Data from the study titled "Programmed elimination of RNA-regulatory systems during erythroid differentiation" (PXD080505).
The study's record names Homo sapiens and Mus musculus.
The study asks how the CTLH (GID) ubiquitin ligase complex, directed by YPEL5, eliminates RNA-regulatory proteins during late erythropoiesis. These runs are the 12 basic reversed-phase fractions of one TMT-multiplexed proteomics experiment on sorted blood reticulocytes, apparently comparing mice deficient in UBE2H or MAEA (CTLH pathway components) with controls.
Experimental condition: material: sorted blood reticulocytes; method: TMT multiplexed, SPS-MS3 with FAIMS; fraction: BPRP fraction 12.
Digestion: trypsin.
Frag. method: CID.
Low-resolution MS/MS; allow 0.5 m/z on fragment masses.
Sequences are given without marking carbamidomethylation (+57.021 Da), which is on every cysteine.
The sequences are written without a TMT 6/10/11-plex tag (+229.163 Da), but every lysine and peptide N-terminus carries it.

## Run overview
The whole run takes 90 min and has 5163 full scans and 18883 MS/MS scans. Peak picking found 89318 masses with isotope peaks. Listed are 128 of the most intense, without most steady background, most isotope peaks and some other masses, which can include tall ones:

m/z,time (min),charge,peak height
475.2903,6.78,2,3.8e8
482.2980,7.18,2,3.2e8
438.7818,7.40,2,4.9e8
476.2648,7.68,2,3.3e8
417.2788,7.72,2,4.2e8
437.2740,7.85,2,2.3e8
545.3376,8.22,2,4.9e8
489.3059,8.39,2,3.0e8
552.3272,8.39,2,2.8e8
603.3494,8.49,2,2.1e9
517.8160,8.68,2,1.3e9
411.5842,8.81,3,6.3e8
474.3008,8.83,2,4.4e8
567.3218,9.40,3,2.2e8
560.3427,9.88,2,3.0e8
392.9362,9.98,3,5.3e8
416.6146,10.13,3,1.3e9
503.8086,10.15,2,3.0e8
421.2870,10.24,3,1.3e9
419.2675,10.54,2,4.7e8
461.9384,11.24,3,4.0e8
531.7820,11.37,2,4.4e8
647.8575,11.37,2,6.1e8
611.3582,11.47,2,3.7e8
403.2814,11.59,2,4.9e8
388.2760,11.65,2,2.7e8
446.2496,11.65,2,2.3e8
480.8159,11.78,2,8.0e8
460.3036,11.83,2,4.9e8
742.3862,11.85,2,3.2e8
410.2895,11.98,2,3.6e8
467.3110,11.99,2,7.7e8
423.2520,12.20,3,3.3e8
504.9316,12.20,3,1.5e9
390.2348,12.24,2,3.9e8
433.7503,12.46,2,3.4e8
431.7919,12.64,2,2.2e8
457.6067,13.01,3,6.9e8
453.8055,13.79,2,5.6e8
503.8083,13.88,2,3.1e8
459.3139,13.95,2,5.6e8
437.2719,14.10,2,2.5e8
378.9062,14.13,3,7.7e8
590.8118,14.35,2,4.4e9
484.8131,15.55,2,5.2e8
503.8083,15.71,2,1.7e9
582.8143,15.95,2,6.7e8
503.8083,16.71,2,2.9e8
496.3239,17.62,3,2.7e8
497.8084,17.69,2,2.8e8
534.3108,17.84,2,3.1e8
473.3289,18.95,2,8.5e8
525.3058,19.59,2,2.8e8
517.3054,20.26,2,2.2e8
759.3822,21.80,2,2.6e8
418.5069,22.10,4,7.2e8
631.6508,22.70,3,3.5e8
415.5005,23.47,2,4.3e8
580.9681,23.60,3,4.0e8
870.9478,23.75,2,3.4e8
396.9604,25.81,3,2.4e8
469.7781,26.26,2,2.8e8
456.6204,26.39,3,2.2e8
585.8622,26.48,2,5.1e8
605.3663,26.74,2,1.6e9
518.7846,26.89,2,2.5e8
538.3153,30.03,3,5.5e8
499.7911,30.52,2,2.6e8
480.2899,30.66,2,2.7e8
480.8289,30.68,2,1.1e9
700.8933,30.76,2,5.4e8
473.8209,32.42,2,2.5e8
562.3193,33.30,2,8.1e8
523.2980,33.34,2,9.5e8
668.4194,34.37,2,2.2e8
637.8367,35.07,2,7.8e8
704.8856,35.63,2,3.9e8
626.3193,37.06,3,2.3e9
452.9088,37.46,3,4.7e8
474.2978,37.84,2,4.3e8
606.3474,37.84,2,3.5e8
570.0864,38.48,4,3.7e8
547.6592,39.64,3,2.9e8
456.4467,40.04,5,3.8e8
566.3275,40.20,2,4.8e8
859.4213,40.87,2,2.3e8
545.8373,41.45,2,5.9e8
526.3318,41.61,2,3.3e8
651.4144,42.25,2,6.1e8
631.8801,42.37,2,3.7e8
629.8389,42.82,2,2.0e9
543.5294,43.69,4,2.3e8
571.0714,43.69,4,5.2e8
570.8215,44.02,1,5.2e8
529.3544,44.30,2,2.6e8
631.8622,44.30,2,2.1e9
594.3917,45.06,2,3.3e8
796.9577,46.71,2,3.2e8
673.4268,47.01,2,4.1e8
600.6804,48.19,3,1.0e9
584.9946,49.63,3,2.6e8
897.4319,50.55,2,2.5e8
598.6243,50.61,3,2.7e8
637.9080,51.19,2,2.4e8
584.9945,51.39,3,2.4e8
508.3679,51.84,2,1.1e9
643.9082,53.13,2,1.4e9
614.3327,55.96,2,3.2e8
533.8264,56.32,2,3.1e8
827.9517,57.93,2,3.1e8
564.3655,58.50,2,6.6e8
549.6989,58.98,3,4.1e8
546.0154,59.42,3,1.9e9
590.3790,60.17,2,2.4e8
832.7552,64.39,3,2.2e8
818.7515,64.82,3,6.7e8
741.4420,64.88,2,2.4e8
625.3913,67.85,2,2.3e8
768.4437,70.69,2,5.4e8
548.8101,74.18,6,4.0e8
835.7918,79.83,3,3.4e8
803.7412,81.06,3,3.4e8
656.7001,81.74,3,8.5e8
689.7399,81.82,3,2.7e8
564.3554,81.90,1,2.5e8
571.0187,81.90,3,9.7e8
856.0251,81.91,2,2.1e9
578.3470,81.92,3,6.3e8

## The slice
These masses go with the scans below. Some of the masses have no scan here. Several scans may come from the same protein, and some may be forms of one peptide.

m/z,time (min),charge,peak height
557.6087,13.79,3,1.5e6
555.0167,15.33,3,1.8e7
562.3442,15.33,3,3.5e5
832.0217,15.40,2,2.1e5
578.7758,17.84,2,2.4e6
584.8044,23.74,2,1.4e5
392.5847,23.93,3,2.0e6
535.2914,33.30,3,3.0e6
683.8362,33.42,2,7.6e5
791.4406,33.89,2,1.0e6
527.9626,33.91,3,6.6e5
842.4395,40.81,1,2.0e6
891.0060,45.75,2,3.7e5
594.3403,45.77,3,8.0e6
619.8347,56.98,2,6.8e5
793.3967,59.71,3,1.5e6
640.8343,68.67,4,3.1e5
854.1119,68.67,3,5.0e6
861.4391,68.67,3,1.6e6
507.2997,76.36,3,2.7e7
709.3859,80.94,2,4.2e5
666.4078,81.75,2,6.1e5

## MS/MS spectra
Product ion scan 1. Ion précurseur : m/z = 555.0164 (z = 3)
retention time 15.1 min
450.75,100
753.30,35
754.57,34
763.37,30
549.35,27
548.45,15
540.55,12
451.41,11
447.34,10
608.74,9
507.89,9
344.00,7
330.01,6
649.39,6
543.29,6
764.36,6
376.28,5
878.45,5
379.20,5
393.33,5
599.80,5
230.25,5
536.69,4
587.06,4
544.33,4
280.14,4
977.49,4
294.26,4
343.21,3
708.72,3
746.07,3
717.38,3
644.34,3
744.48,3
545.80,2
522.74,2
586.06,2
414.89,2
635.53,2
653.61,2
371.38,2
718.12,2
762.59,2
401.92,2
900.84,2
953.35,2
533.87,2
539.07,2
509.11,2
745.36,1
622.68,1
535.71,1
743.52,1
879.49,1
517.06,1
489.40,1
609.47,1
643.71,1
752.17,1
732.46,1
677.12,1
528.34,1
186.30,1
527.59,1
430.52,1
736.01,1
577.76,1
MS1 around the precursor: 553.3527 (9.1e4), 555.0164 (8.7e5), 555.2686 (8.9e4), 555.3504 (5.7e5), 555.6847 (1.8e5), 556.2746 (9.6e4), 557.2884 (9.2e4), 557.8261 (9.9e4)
Peptide: KVVDNTTAK
Probability correct: 99%
Other contenders: none
Fragment matches:
b1²⁺ 294.26
y1 376.28
b3²⁺ 393.33
y2 447.34
b4²⁺ 450.75
b5²⁺ 507.89
y3 548.45
b7-H2O²⁺ 599.80
b7²⁺ 608.74
b8²⁺ 644.34
y4 649.39
y5 763.37
y5 M+1 764.36
y6 878.45
y6 M+1 879.49
y7 977.49

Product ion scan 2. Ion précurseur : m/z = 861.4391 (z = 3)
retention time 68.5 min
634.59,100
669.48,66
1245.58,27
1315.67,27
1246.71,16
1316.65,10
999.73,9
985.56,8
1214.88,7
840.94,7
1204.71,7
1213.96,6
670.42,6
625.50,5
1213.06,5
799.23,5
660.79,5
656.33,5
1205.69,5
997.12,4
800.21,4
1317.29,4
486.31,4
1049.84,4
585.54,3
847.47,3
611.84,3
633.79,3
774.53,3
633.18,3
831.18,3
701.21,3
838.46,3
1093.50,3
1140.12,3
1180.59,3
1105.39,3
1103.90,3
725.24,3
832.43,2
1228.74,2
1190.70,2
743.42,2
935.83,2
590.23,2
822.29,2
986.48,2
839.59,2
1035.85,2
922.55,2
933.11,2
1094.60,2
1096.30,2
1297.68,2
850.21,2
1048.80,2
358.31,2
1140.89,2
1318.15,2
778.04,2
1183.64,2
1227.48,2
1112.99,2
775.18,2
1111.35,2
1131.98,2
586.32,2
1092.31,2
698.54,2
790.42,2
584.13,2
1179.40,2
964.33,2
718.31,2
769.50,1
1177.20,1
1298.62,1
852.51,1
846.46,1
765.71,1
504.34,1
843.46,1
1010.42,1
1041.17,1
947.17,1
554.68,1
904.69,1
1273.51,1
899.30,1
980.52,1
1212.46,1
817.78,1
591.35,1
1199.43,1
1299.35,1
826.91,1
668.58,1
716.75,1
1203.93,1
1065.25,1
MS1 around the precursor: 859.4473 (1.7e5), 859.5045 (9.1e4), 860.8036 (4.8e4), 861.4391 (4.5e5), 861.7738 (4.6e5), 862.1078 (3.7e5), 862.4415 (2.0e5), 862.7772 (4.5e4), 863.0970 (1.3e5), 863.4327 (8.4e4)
Peptide: unassigned

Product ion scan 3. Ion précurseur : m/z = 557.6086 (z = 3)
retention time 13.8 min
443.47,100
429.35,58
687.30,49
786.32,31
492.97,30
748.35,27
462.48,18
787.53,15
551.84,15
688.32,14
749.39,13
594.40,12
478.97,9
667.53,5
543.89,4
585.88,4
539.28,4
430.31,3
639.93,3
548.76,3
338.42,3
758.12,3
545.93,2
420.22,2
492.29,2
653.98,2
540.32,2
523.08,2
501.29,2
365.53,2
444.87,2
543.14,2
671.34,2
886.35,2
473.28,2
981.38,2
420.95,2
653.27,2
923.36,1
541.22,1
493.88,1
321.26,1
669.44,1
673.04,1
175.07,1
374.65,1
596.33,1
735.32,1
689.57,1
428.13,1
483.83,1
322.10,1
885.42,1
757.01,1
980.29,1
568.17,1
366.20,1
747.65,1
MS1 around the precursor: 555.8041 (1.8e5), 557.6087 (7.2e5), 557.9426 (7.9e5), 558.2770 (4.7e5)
Peptide: YSGGPGHVEGYYR
Probability correct: 99%
Other contenders: none
Fragment matches:
b7²⁺ 443.47
y7²⁺ 462.48
b8²⁺ 492.97
y9²⁺ 539.28
precursor-H2O³⁺ 551.84
b10²⁺ 585.88
b4 594.40
y12²⁺ 639.93
b11²⁺ 667.53
y5 687.30
y5 M+1 688.32
b6 748.35
b6 M+1 749.39
y6 786.32

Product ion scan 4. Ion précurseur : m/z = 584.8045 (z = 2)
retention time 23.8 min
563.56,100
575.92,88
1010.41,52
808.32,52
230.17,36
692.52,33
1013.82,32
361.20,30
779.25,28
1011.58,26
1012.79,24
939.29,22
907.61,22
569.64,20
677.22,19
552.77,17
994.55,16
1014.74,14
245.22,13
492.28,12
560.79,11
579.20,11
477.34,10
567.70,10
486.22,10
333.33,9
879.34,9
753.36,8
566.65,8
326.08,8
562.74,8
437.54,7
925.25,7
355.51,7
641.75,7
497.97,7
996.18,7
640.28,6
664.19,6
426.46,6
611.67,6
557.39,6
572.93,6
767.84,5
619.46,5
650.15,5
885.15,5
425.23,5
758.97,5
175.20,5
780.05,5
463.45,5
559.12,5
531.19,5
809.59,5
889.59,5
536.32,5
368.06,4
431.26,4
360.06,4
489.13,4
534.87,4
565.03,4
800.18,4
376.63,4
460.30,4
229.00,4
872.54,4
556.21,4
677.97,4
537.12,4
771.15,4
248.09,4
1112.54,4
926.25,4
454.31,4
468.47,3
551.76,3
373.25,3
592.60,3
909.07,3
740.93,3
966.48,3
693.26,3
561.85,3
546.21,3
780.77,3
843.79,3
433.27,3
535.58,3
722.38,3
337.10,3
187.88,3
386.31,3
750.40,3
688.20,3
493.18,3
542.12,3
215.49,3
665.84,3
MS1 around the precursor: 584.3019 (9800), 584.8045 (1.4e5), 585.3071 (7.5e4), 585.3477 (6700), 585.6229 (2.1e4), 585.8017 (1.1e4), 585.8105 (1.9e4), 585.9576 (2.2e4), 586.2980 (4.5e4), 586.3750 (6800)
Peptide: MMSLSQSR
Probability correct: 99%
Other contenders: none
Fragment matches:
y1 175.20
y4-H2O²⁺ 230.17
y2-NH3 245.22
a1 333.33
b1 361.20
y4 477.34
b2 492.28
b2 M+1 493.18
precursor-H2O²⁺ 575.92
b3 579.20
y6 677.22
b4 692.52
b5 779.25
y7 808.32
b6 907.61
b7 994.55

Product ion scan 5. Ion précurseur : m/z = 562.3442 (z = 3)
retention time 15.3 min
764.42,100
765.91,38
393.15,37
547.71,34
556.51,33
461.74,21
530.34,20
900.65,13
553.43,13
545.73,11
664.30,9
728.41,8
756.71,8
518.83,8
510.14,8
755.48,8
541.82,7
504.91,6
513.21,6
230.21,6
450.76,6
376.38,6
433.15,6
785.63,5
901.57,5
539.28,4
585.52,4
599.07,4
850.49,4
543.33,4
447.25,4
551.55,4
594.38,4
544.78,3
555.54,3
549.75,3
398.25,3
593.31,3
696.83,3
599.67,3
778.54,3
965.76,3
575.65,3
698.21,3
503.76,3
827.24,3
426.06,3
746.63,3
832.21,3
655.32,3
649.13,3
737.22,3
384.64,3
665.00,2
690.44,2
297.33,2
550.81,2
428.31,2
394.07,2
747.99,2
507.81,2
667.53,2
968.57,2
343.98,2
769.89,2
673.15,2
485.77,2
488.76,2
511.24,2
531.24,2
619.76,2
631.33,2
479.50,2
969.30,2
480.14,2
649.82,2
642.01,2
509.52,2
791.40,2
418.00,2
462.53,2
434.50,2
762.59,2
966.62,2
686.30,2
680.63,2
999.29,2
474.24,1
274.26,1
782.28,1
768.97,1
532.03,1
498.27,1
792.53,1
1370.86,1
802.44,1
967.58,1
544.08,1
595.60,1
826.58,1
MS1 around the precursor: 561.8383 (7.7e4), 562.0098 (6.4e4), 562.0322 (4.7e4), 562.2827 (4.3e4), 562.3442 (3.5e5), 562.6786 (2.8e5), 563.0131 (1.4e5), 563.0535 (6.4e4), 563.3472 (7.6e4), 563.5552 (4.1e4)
Compared with scan 1, the neutral mass is about 21.98 Da heavier. The peaks in common include scan 1's b3²⁺, y1 and y2. Moved by the same mass, divided by the ion's charge: scan 1's b4²⁺ to 461.74, b5²⁺ to 518.83, y6 to 900.65.
Peptide: KVVDNTTAK and a sodium ion in place of a proton (+21.982 Da), position not fixed by the fragments
Probability correct: 90%
Other contenders: none
Fragment matches:
b2²⁺ 343.98
y1 376.38
b3²⁺ 393.15
y2 447.25
y6²⁺ 450.76
b4²⁺ 461.74
b5-H2O²⁺ 510.14
b5²⁺ 518.83
y3-H2O 530.34
y3-H2O M+1 531.24
precursor-H2O³⁺ 556.51
b3 785.63
y6 900.65
y6 M+1 901.57

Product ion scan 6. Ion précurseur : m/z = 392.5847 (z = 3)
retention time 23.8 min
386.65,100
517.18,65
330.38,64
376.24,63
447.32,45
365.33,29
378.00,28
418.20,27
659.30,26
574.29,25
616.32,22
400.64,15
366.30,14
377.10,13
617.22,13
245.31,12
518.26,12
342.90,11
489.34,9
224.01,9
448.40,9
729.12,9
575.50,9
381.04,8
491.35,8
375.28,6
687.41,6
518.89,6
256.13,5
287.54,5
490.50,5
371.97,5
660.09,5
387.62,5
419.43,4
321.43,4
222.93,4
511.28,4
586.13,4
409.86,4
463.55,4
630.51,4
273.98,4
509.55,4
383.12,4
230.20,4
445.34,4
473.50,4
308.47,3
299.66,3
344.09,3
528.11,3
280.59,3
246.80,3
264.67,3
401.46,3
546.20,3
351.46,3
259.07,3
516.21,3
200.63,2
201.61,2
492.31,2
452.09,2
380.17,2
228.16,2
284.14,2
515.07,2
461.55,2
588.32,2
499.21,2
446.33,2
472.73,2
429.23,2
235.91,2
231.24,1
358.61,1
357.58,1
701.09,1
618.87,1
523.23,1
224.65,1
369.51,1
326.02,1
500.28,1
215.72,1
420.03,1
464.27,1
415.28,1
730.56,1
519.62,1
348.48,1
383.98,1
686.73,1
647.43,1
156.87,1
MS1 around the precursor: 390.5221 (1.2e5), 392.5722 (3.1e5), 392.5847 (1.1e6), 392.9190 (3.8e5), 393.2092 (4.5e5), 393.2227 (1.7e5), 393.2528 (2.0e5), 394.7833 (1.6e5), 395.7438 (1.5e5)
Peptide: ESAVIAK
Probability correct: 80%
Other contenders: EASGILK, probability 10%
More than one peptide fits the precursor and some of the fragments.
Fragment matches under the best match:
y4²⁺ 330.38
b5²⁺ 365.33
y1 376.24
y1 M+1 377.10
precursor-H2O³⁺ 386.65
a2 418.20
y2 447.32
y2 M+1 448.40
a3 489.34
b3 517.18
b3 M+1 518.26
b4 616.32
y4 659.30

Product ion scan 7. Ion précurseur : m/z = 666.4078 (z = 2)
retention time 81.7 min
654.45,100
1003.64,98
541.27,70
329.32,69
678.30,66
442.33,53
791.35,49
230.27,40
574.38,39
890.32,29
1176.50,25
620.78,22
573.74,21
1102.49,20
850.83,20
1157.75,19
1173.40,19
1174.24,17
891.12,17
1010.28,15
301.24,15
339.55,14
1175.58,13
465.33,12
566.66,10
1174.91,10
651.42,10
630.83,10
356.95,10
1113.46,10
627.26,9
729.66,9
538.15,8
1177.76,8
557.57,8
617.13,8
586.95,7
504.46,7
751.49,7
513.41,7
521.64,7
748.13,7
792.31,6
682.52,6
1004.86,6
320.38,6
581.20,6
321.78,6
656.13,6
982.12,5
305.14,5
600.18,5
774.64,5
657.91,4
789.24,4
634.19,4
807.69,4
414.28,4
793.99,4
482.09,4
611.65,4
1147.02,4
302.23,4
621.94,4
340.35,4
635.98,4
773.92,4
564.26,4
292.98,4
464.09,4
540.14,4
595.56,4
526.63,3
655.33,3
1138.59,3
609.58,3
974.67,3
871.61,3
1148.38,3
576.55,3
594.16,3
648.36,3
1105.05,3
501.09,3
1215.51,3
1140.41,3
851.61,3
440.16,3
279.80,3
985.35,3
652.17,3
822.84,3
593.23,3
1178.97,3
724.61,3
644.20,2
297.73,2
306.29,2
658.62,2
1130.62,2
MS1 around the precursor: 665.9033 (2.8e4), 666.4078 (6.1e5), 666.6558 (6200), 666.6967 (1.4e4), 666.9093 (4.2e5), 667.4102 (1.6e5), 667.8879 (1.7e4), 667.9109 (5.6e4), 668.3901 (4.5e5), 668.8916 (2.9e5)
Peptide: VLVIPVCFR
Probability correct: 99%
Other contenders: none
Fragment matches:
a1 301.24
y2-NH3 305.14
b1 329.32
y5²⁺ 339.55
a2 414.28
b2 442.33
y3 482.09
a3 513.41
b3 541.27
y4-NH3 564.26
y4 581.20
b4 654.45
b4 M+1 655.33
y5 678.30
b5 751.49
y6 791.35
y6 M+1 792.31
y7 890.32
y7 M+1 891.12
y8 1003.64
b8 1157.75

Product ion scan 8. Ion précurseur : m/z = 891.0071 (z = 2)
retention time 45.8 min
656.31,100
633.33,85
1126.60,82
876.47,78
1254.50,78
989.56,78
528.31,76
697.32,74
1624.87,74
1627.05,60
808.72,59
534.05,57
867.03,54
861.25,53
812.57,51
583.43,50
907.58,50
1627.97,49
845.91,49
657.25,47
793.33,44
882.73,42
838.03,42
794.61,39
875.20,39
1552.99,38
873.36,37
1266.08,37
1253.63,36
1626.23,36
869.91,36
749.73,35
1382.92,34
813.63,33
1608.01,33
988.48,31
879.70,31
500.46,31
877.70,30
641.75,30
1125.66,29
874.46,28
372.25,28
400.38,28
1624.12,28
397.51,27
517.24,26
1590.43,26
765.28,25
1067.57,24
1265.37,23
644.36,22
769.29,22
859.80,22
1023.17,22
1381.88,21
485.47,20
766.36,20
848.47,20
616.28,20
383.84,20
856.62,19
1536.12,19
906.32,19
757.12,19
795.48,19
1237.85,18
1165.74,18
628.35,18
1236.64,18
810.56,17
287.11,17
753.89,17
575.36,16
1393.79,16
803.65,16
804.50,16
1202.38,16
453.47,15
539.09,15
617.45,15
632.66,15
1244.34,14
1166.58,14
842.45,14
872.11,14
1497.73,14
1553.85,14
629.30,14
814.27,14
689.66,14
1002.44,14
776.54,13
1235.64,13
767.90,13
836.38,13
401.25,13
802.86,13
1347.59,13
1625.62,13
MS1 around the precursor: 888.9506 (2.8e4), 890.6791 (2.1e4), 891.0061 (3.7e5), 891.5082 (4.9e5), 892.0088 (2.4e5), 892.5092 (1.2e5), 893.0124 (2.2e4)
Peptide: GLQQHLCVVQLTR
Probability correct: 99%
Other contenders: none
Fragment matches:
b1 287.11
a2 372.25
b2 400.38
y4 517.24
b3 528.31
b8²⁺ 583.43
y5 616.28
a4 628.35
b4 656.31
b4 M+1 657.25
a5 765.28
b5-NH3 776.54
b5 793.33
y7 875.20
precursor-NH3²⁺ 882.73
b6 906.32
y8 988.48
y9 1125.66
b8 1165.74
b8 M+1 1166.58
y10-H2O 1235.64
y10-NH3 or a9 1236.64
y10 1253.63
y11 1381.88

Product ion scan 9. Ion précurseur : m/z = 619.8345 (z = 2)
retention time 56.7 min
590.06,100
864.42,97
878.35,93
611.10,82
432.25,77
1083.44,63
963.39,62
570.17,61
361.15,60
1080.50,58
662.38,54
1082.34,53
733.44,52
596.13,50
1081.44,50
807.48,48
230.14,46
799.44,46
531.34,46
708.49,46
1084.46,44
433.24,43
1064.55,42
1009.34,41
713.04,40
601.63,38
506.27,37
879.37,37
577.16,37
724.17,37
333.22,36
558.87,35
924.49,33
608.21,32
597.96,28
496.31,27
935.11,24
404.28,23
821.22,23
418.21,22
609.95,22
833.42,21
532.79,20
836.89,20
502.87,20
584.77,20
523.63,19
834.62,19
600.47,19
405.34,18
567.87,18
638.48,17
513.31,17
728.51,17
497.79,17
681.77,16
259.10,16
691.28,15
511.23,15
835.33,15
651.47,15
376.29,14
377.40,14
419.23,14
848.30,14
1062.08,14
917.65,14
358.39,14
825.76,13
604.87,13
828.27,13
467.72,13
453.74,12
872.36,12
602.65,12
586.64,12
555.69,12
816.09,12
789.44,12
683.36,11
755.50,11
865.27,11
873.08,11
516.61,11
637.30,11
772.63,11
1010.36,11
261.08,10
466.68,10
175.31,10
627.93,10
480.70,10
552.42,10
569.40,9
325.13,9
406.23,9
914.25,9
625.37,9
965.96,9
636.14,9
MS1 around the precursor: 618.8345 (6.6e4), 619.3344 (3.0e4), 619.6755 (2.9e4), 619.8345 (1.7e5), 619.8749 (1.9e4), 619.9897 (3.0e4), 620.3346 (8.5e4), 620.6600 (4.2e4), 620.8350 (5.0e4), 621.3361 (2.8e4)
Peptide: MAVMAMVTR
Probability correct: 99%
Other contenders: none
Fragment matches:
y2-NH3 259.10
a1 333.22
b1 361.15
a2 404.28
b2 432.25
y4 506.27
b3-H2O 513.31
b3 531.34
y5 577.16
precursor-H2O²⁺ 611.10
b4 662.38
y6 708.49
b5 733.44
y7-H2O 789.44
y7 807.48
b6 864.42
b6 M+1 865.27
y8 878.35
y8 M+1 879.37
b8 1064.55

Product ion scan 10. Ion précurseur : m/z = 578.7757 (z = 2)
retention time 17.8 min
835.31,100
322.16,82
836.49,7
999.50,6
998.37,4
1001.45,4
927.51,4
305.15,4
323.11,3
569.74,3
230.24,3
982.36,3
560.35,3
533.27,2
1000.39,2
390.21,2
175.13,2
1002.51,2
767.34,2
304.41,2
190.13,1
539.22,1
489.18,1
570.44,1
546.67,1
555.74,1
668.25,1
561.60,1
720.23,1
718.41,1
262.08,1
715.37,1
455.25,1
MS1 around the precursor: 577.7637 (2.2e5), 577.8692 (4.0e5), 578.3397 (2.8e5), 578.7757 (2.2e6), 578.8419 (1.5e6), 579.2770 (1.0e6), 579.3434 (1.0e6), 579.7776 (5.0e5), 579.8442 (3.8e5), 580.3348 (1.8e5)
Peptide: CVACDFR
Probability correct: 99%
Other contenders: none
Fragment matches:
y1 175.13
y2-NH3 305.15
y2 322.16
b1 390.21
b3 560.35
precursor-H2O²⁺ 569.74
b5 835.31
b5 M+1 836.49
b6 982.36

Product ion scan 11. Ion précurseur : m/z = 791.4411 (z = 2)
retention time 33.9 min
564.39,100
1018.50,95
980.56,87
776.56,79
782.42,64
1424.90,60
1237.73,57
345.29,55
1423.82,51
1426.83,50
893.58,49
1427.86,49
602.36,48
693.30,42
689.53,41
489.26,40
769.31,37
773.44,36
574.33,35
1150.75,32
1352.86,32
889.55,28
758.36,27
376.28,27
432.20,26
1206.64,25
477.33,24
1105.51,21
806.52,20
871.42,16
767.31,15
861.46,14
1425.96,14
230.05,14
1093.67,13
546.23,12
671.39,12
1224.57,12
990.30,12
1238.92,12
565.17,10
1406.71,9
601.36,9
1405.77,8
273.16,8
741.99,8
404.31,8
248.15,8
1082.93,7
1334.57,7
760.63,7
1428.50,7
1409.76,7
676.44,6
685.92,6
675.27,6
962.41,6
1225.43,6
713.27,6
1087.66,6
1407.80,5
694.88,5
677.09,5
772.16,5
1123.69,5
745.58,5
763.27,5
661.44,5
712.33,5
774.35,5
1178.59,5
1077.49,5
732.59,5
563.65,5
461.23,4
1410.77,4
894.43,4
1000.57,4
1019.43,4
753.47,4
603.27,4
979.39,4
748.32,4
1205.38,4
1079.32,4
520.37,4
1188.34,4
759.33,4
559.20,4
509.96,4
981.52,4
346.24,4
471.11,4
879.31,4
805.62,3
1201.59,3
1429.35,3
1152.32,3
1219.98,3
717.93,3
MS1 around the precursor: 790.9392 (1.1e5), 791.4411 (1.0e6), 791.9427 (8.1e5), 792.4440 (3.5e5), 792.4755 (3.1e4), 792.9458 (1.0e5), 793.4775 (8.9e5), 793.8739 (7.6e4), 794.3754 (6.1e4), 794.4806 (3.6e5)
Peptide: DSGLSSLESTK
Probability correct: 99%
Other contenders: none
Fragment matches:
b1 345.29
y1 376.28
a2 404.31
b2 432.20
a3 461.23
y2 477.33
b3 489.26
y3 564.39
a4 574.33
b4 602.36
b4 M+1 603.27
a5 661.44
b5-H2O 671.39
y4-NH3 676.44
b5 689.53
y4 693.30
b6-H2O 758.36
b6-H2O M+1 759.33
b6 776.56
precursor-H2O²⁺ 782.42
y5 806.52
b7-H2O 871.42
b7 889.55
y6 893.58
y6 M+1 894.43
y7 980.56
y7 M+1 981.52
b8-H2O 1000.57
b8 1018.50
b8 M+1 1019.43
b9-H2O 1087.66
y8 1093.67
b9 1105.51
y9 1150.75
b10 1206.64
y10 1237.73
y10 M+1 1238.92

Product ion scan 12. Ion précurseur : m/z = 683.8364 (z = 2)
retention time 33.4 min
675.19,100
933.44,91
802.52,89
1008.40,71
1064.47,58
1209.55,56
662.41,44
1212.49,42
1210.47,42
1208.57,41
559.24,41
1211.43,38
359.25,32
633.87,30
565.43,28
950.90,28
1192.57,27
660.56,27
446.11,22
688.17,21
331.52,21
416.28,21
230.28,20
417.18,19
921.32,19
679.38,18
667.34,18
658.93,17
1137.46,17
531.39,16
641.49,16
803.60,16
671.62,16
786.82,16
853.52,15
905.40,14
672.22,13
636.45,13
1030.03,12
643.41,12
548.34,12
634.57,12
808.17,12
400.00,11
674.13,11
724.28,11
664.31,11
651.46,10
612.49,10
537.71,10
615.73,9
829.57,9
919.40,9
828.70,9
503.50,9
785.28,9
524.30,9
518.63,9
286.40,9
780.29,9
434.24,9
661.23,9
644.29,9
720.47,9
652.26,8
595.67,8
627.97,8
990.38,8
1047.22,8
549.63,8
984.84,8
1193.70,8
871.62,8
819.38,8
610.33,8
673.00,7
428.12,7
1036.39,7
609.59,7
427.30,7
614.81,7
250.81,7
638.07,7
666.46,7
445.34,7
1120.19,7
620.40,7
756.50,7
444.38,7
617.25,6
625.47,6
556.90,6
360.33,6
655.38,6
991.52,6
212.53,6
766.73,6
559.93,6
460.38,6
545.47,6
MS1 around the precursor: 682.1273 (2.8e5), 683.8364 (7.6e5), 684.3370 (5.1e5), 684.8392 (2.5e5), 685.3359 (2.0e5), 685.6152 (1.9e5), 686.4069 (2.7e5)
Peptide: ESLENMMQR
Probability correct: 99%
Other contenders: none
Fragment matches:
b1 359.25
b1 M+1 360.33
y3-H2O 416.28
b2-H2O 428.12
y3 434.24
b2 446.11
a3 531.39
b3 559.24
y4 565.43
precursor-H2O²⁺ 675.19
y5 679.38
b4 688.17
b5-NH3 785.28
b5 802.52
b5 M+1 803.60
y6 808.17
y7 921.32
b6 933.44
y8 1008.40
a7 1036.39
b7 1064.47
b8 1192.57
b8 M+1 1193.70

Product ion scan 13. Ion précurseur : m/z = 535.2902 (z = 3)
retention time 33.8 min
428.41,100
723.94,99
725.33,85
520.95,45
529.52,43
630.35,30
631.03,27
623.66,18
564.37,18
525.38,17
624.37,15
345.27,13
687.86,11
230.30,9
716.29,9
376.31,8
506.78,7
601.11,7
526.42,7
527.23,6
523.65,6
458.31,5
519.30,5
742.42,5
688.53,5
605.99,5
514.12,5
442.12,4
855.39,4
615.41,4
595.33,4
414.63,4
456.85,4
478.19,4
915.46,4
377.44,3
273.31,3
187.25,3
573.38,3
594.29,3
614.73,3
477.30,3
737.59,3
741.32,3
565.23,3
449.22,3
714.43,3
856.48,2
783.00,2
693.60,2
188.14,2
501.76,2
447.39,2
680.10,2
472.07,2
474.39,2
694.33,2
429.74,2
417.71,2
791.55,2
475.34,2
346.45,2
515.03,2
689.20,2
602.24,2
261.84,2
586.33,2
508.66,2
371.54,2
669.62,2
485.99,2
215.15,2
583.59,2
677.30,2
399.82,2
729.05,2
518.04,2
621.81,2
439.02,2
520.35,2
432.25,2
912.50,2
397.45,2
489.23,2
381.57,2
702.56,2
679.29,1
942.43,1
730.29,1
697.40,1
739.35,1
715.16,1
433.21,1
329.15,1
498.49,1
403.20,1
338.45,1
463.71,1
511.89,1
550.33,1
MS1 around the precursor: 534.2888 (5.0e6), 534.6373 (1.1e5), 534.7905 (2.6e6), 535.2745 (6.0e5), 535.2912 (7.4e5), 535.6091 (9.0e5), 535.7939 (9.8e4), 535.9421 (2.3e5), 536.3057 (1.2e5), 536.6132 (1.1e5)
Relative to scan 11, the neutral mass is about 21.98 Da heavier. Shared peaks include scan 11's y1, y2 and y3. Moved by the same mass: scan 11's y6 to 915.46.
Peptide: DSGLSSLESTK with a sodium ion in place of a proton (+21.982 Da) (unlocalised)
Probability correct: 90%
Other contenders: none
Fragment matches:
b1 or b5²⁺ 345.27
y1 376.31
y6²⁺ 458.31
y2 477.30
y7²⁺ 501.76
b8²⁺ 520.95
precursor-H2O³⁺ 529.52
y3 564.37
y3 M+1 565.23
y10²⁺ 630.35
y6 915.46

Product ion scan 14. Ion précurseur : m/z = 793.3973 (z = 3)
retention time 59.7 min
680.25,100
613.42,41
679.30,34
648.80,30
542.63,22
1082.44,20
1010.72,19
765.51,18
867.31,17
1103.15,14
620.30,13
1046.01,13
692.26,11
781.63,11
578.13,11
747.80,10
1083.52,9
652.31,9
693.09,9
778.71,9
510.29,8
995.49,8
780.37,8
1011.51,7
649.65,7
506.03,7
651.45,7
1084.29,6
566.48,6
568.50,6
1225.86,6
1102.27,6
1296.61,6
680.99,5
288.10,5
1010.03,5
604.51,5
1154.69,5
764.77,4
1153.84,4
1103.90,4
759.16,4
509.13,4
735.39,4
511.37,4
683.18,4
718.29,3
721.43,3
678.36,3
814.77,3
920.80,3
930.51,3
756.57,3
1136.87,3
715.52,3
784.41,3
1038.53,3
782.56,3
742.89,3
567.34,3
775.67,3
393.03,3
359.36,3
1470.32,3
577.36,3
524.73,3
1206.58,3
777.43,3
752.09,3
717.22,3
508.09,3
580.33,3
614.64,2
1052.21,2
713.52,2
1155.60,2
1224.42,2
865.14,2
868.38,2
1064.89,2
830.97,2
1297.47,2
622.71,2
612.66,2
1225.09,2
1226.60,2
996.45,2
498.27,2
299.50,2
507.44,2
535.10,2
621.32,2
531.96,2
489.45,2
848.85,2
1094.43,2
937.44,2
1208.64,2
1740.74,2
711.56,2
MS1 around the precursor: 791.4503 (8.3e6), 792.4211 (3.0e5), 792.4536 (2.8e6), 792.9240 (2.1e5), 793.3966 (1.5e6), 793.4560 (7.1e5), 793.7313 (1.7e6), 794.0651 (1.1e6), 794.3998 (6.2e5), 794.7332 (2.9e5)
Peptide: YAASLGQYAAASQSCNFALR
Probability correct: 99%
Other contenders: none
Fragment matches:
y2 288.10
y10²⁺ 577.36
b10²⁺ 613.42
y5 620.30
y5 M+1 621.32
b11²⁺ or y12²⁺ 648.80
b12²⁺ 692.26
b5 735.39
b13-H2O²⁺ or b13-NH3²⁺ 747.80
y6 780.37
y7 867.31
y7 M+1 868.38
y8 995.49
y8 M+1 996.45
b17²⁺ 1010.72
b18²⁺ 1046.01
y9 1082.44
b9 1154.69
b9 M+1 1155.60
b11 1296.61
b11 M+1 1297.47

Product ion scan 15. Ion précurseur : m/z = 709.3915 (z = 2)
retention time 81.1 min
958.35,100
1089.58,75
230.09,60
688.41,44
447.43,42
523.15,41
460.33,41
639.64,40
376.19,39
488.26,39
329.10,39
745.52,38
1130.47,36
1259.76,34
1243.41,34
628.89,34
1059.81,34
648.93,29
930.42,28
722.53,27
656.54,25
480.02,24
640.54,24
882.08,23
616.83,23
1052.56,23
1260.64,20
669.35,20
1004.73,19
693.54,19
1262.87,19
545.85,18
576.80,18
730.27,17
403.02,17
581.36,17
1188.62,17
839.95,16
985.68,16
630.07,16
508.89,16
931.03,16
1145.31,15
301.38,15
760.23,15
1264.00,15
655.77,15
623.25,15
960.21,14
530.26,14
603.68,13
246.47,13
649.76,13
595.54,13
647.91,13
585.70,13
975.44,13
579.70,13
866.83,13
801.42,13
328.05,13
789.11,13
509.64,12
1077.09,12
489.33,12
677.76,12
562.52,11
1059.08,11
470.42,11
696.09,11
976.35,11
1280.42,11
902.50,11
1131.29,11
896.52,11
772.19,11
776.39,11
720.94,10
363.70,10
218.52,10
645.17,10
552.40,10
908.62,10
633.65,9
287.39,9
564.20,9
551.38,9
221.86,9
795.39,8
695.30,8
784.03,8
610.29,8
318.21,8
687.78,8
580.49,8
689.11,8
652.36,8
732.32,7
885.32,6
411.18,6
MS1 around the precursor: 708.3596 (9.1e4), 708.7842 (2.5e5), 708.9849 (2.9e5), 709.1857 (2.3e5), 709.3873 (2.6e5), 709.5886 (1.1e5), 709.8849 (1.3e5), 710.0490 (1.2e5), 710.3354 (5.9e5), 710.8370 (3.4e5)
Peptide: VMPMLEEALR
Probability correct: 99%
Other contenders: none
Fragment matches:
b1 329.10
b2 460.33
y4 488.26
y4 M+1 489.33
b4 688.41
y6 730.27
b5 801.42
b6 930.42
y8 958.35
y9 1089.58
b8 1130.47
b8 M+1 1131.29
b9 1243.41

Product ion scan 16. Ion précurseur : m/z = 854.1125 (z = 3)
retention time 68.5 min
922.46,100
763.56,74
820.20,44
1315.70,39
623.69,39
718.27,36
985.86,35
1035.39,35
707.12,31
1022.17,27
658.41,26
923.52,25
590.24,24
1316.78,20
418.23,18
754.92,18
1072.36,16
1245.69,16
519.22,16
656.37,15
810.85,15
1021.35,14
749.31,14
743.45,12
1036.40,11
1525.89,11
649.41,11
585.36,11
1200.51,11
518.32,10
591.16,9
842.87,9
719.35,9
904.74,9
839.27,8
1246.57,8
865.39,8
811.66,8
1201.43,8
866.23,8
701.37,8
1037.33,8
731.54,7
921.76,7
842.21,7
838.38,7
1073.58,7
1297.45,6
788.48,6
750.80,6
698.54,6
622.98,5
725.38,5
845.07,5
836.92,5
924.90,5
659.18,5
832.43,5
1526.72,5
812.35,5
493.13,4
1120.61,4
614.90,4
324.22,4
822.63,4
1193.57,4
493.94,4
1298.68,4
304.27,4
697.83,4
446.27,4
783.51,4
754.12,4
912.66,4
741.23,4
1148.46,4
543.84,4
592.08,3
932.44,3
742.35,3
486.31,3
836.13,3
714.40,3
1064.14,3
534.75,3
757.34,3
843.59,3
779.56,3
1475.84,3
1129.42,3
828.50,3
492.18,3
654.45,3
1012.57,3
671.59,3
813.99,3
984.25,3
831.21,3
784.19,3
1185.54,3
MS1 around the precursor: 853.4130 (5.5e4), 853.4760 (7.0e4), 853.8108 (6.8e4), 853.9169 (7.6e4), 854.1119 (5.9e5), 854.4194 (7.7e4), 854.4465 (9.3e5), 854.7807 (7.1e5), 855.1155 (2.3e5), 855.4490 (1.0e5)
Peptide: QQVASLETNDPILGFQATNER
Probability correct: 99%
Other contenders: none
Fragment matches:
y2 304.27
y3 418.23
b2 486.31
y9²⁺ 518.32
y4 519.22
b3 585.36
y5 590.24
y5 M+1 591.16
y11²⁺ 623.69
b10-H2O²⁺ 649.41
b4 656.37
b10²⁺ 658.41
y6-NH3 701.37
b11²⁺ 707.12
y6 718.27
y6 M+1 719.35
b5-H2O 725.38
b5 743.45
b12²⁺ 763.56
y14²⁺ 788.48
b13²⁺ 820.20
y7 865.39
y8 922.46
y8 M+1 923.52
b16²⁺ 985.86
y9 1035.39
y9 M+1 1036.40
b18²⁺ 1072.36
b9 1200.51
b9 M+1 1201.43
y11 1245.69
y11 M+1 1246.57
b10 1315.70
b10 M+1 1316.78
b12 1525.89
b12 M+1 1526.72

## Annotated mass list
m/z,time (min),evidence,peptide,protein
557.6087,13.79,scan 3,YSGGPGHVEGYYR,Trappc9
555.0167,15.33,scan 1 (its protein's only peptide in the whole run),KVVDNTTAK,Rab1b (or a close relative) (rests on one peptide)
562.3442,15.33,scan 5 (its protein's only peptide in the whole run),KVVDNTTAK with a sodium ion in place of a proton (+21.982 Da); the site is not settled,Rab1b (or a close relative) (rests on one peptide)
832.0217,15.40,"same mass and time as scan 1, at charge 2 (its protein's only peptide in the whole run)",KVVDNTTAK,Rab1b (or a close relative) (rests on one peptide)
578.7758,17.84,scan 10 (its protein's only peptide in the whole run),CVACDFR,Cfap418 (rests on one peptide)
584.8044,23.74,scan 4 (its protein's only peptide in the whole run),MMSLSQSR,Ripk2 (rests on one peptide)
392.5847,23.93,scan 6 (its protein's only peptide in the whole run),ESAVIAK (uncertain),"Mybpc1, if the peptide is right (rests on one peptide)"
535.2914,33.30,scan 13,DSGLSSLESTK + a sodium ion in place of a proton (+21.982 Da) (site open),Arhgap23
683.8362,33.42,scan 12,ESLENMMQR,Cit
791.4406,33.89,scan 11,DSGLSSLESTK,Arhgap23
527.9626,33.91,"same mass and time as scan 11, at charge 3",DSGLSSLESTK,Arhgap23
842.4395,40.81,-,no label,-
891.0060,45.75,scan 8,GLQQHLCVVQLTR,Naa25
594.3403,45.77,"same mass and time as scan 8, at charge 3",GLQQHLCVVQLTR,Naa25
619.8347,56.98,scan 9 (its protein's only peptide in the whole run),MAVMAMVTR,Hddc2 (rests on one peptide)
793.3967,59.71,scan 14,YAASLGQYAAASQSCNFALR,Naa25
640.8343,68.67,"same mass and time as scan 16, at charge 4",QQVASLETNDPILGFQATNER,Nudcd1
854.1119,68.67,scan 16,QQVASLETNDPILGFQATNER,Nudcd1
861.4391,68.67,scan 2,no label,-
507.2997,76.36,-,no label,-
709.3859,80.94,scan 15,VMPMLEEALR,Ipo4
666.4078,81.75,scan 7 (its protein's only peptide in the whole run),VLVIPVCFR,Lrch1 (rests on one peptide)

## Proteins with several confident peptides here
- Scans 8 and 14: 2 peptides of N-alpha-acetyltransferase 25, NatB auxiliary subunit (Naa25, Q8BWZ3). These scans cover residues 410-422 and 549-568 of its 972 residues.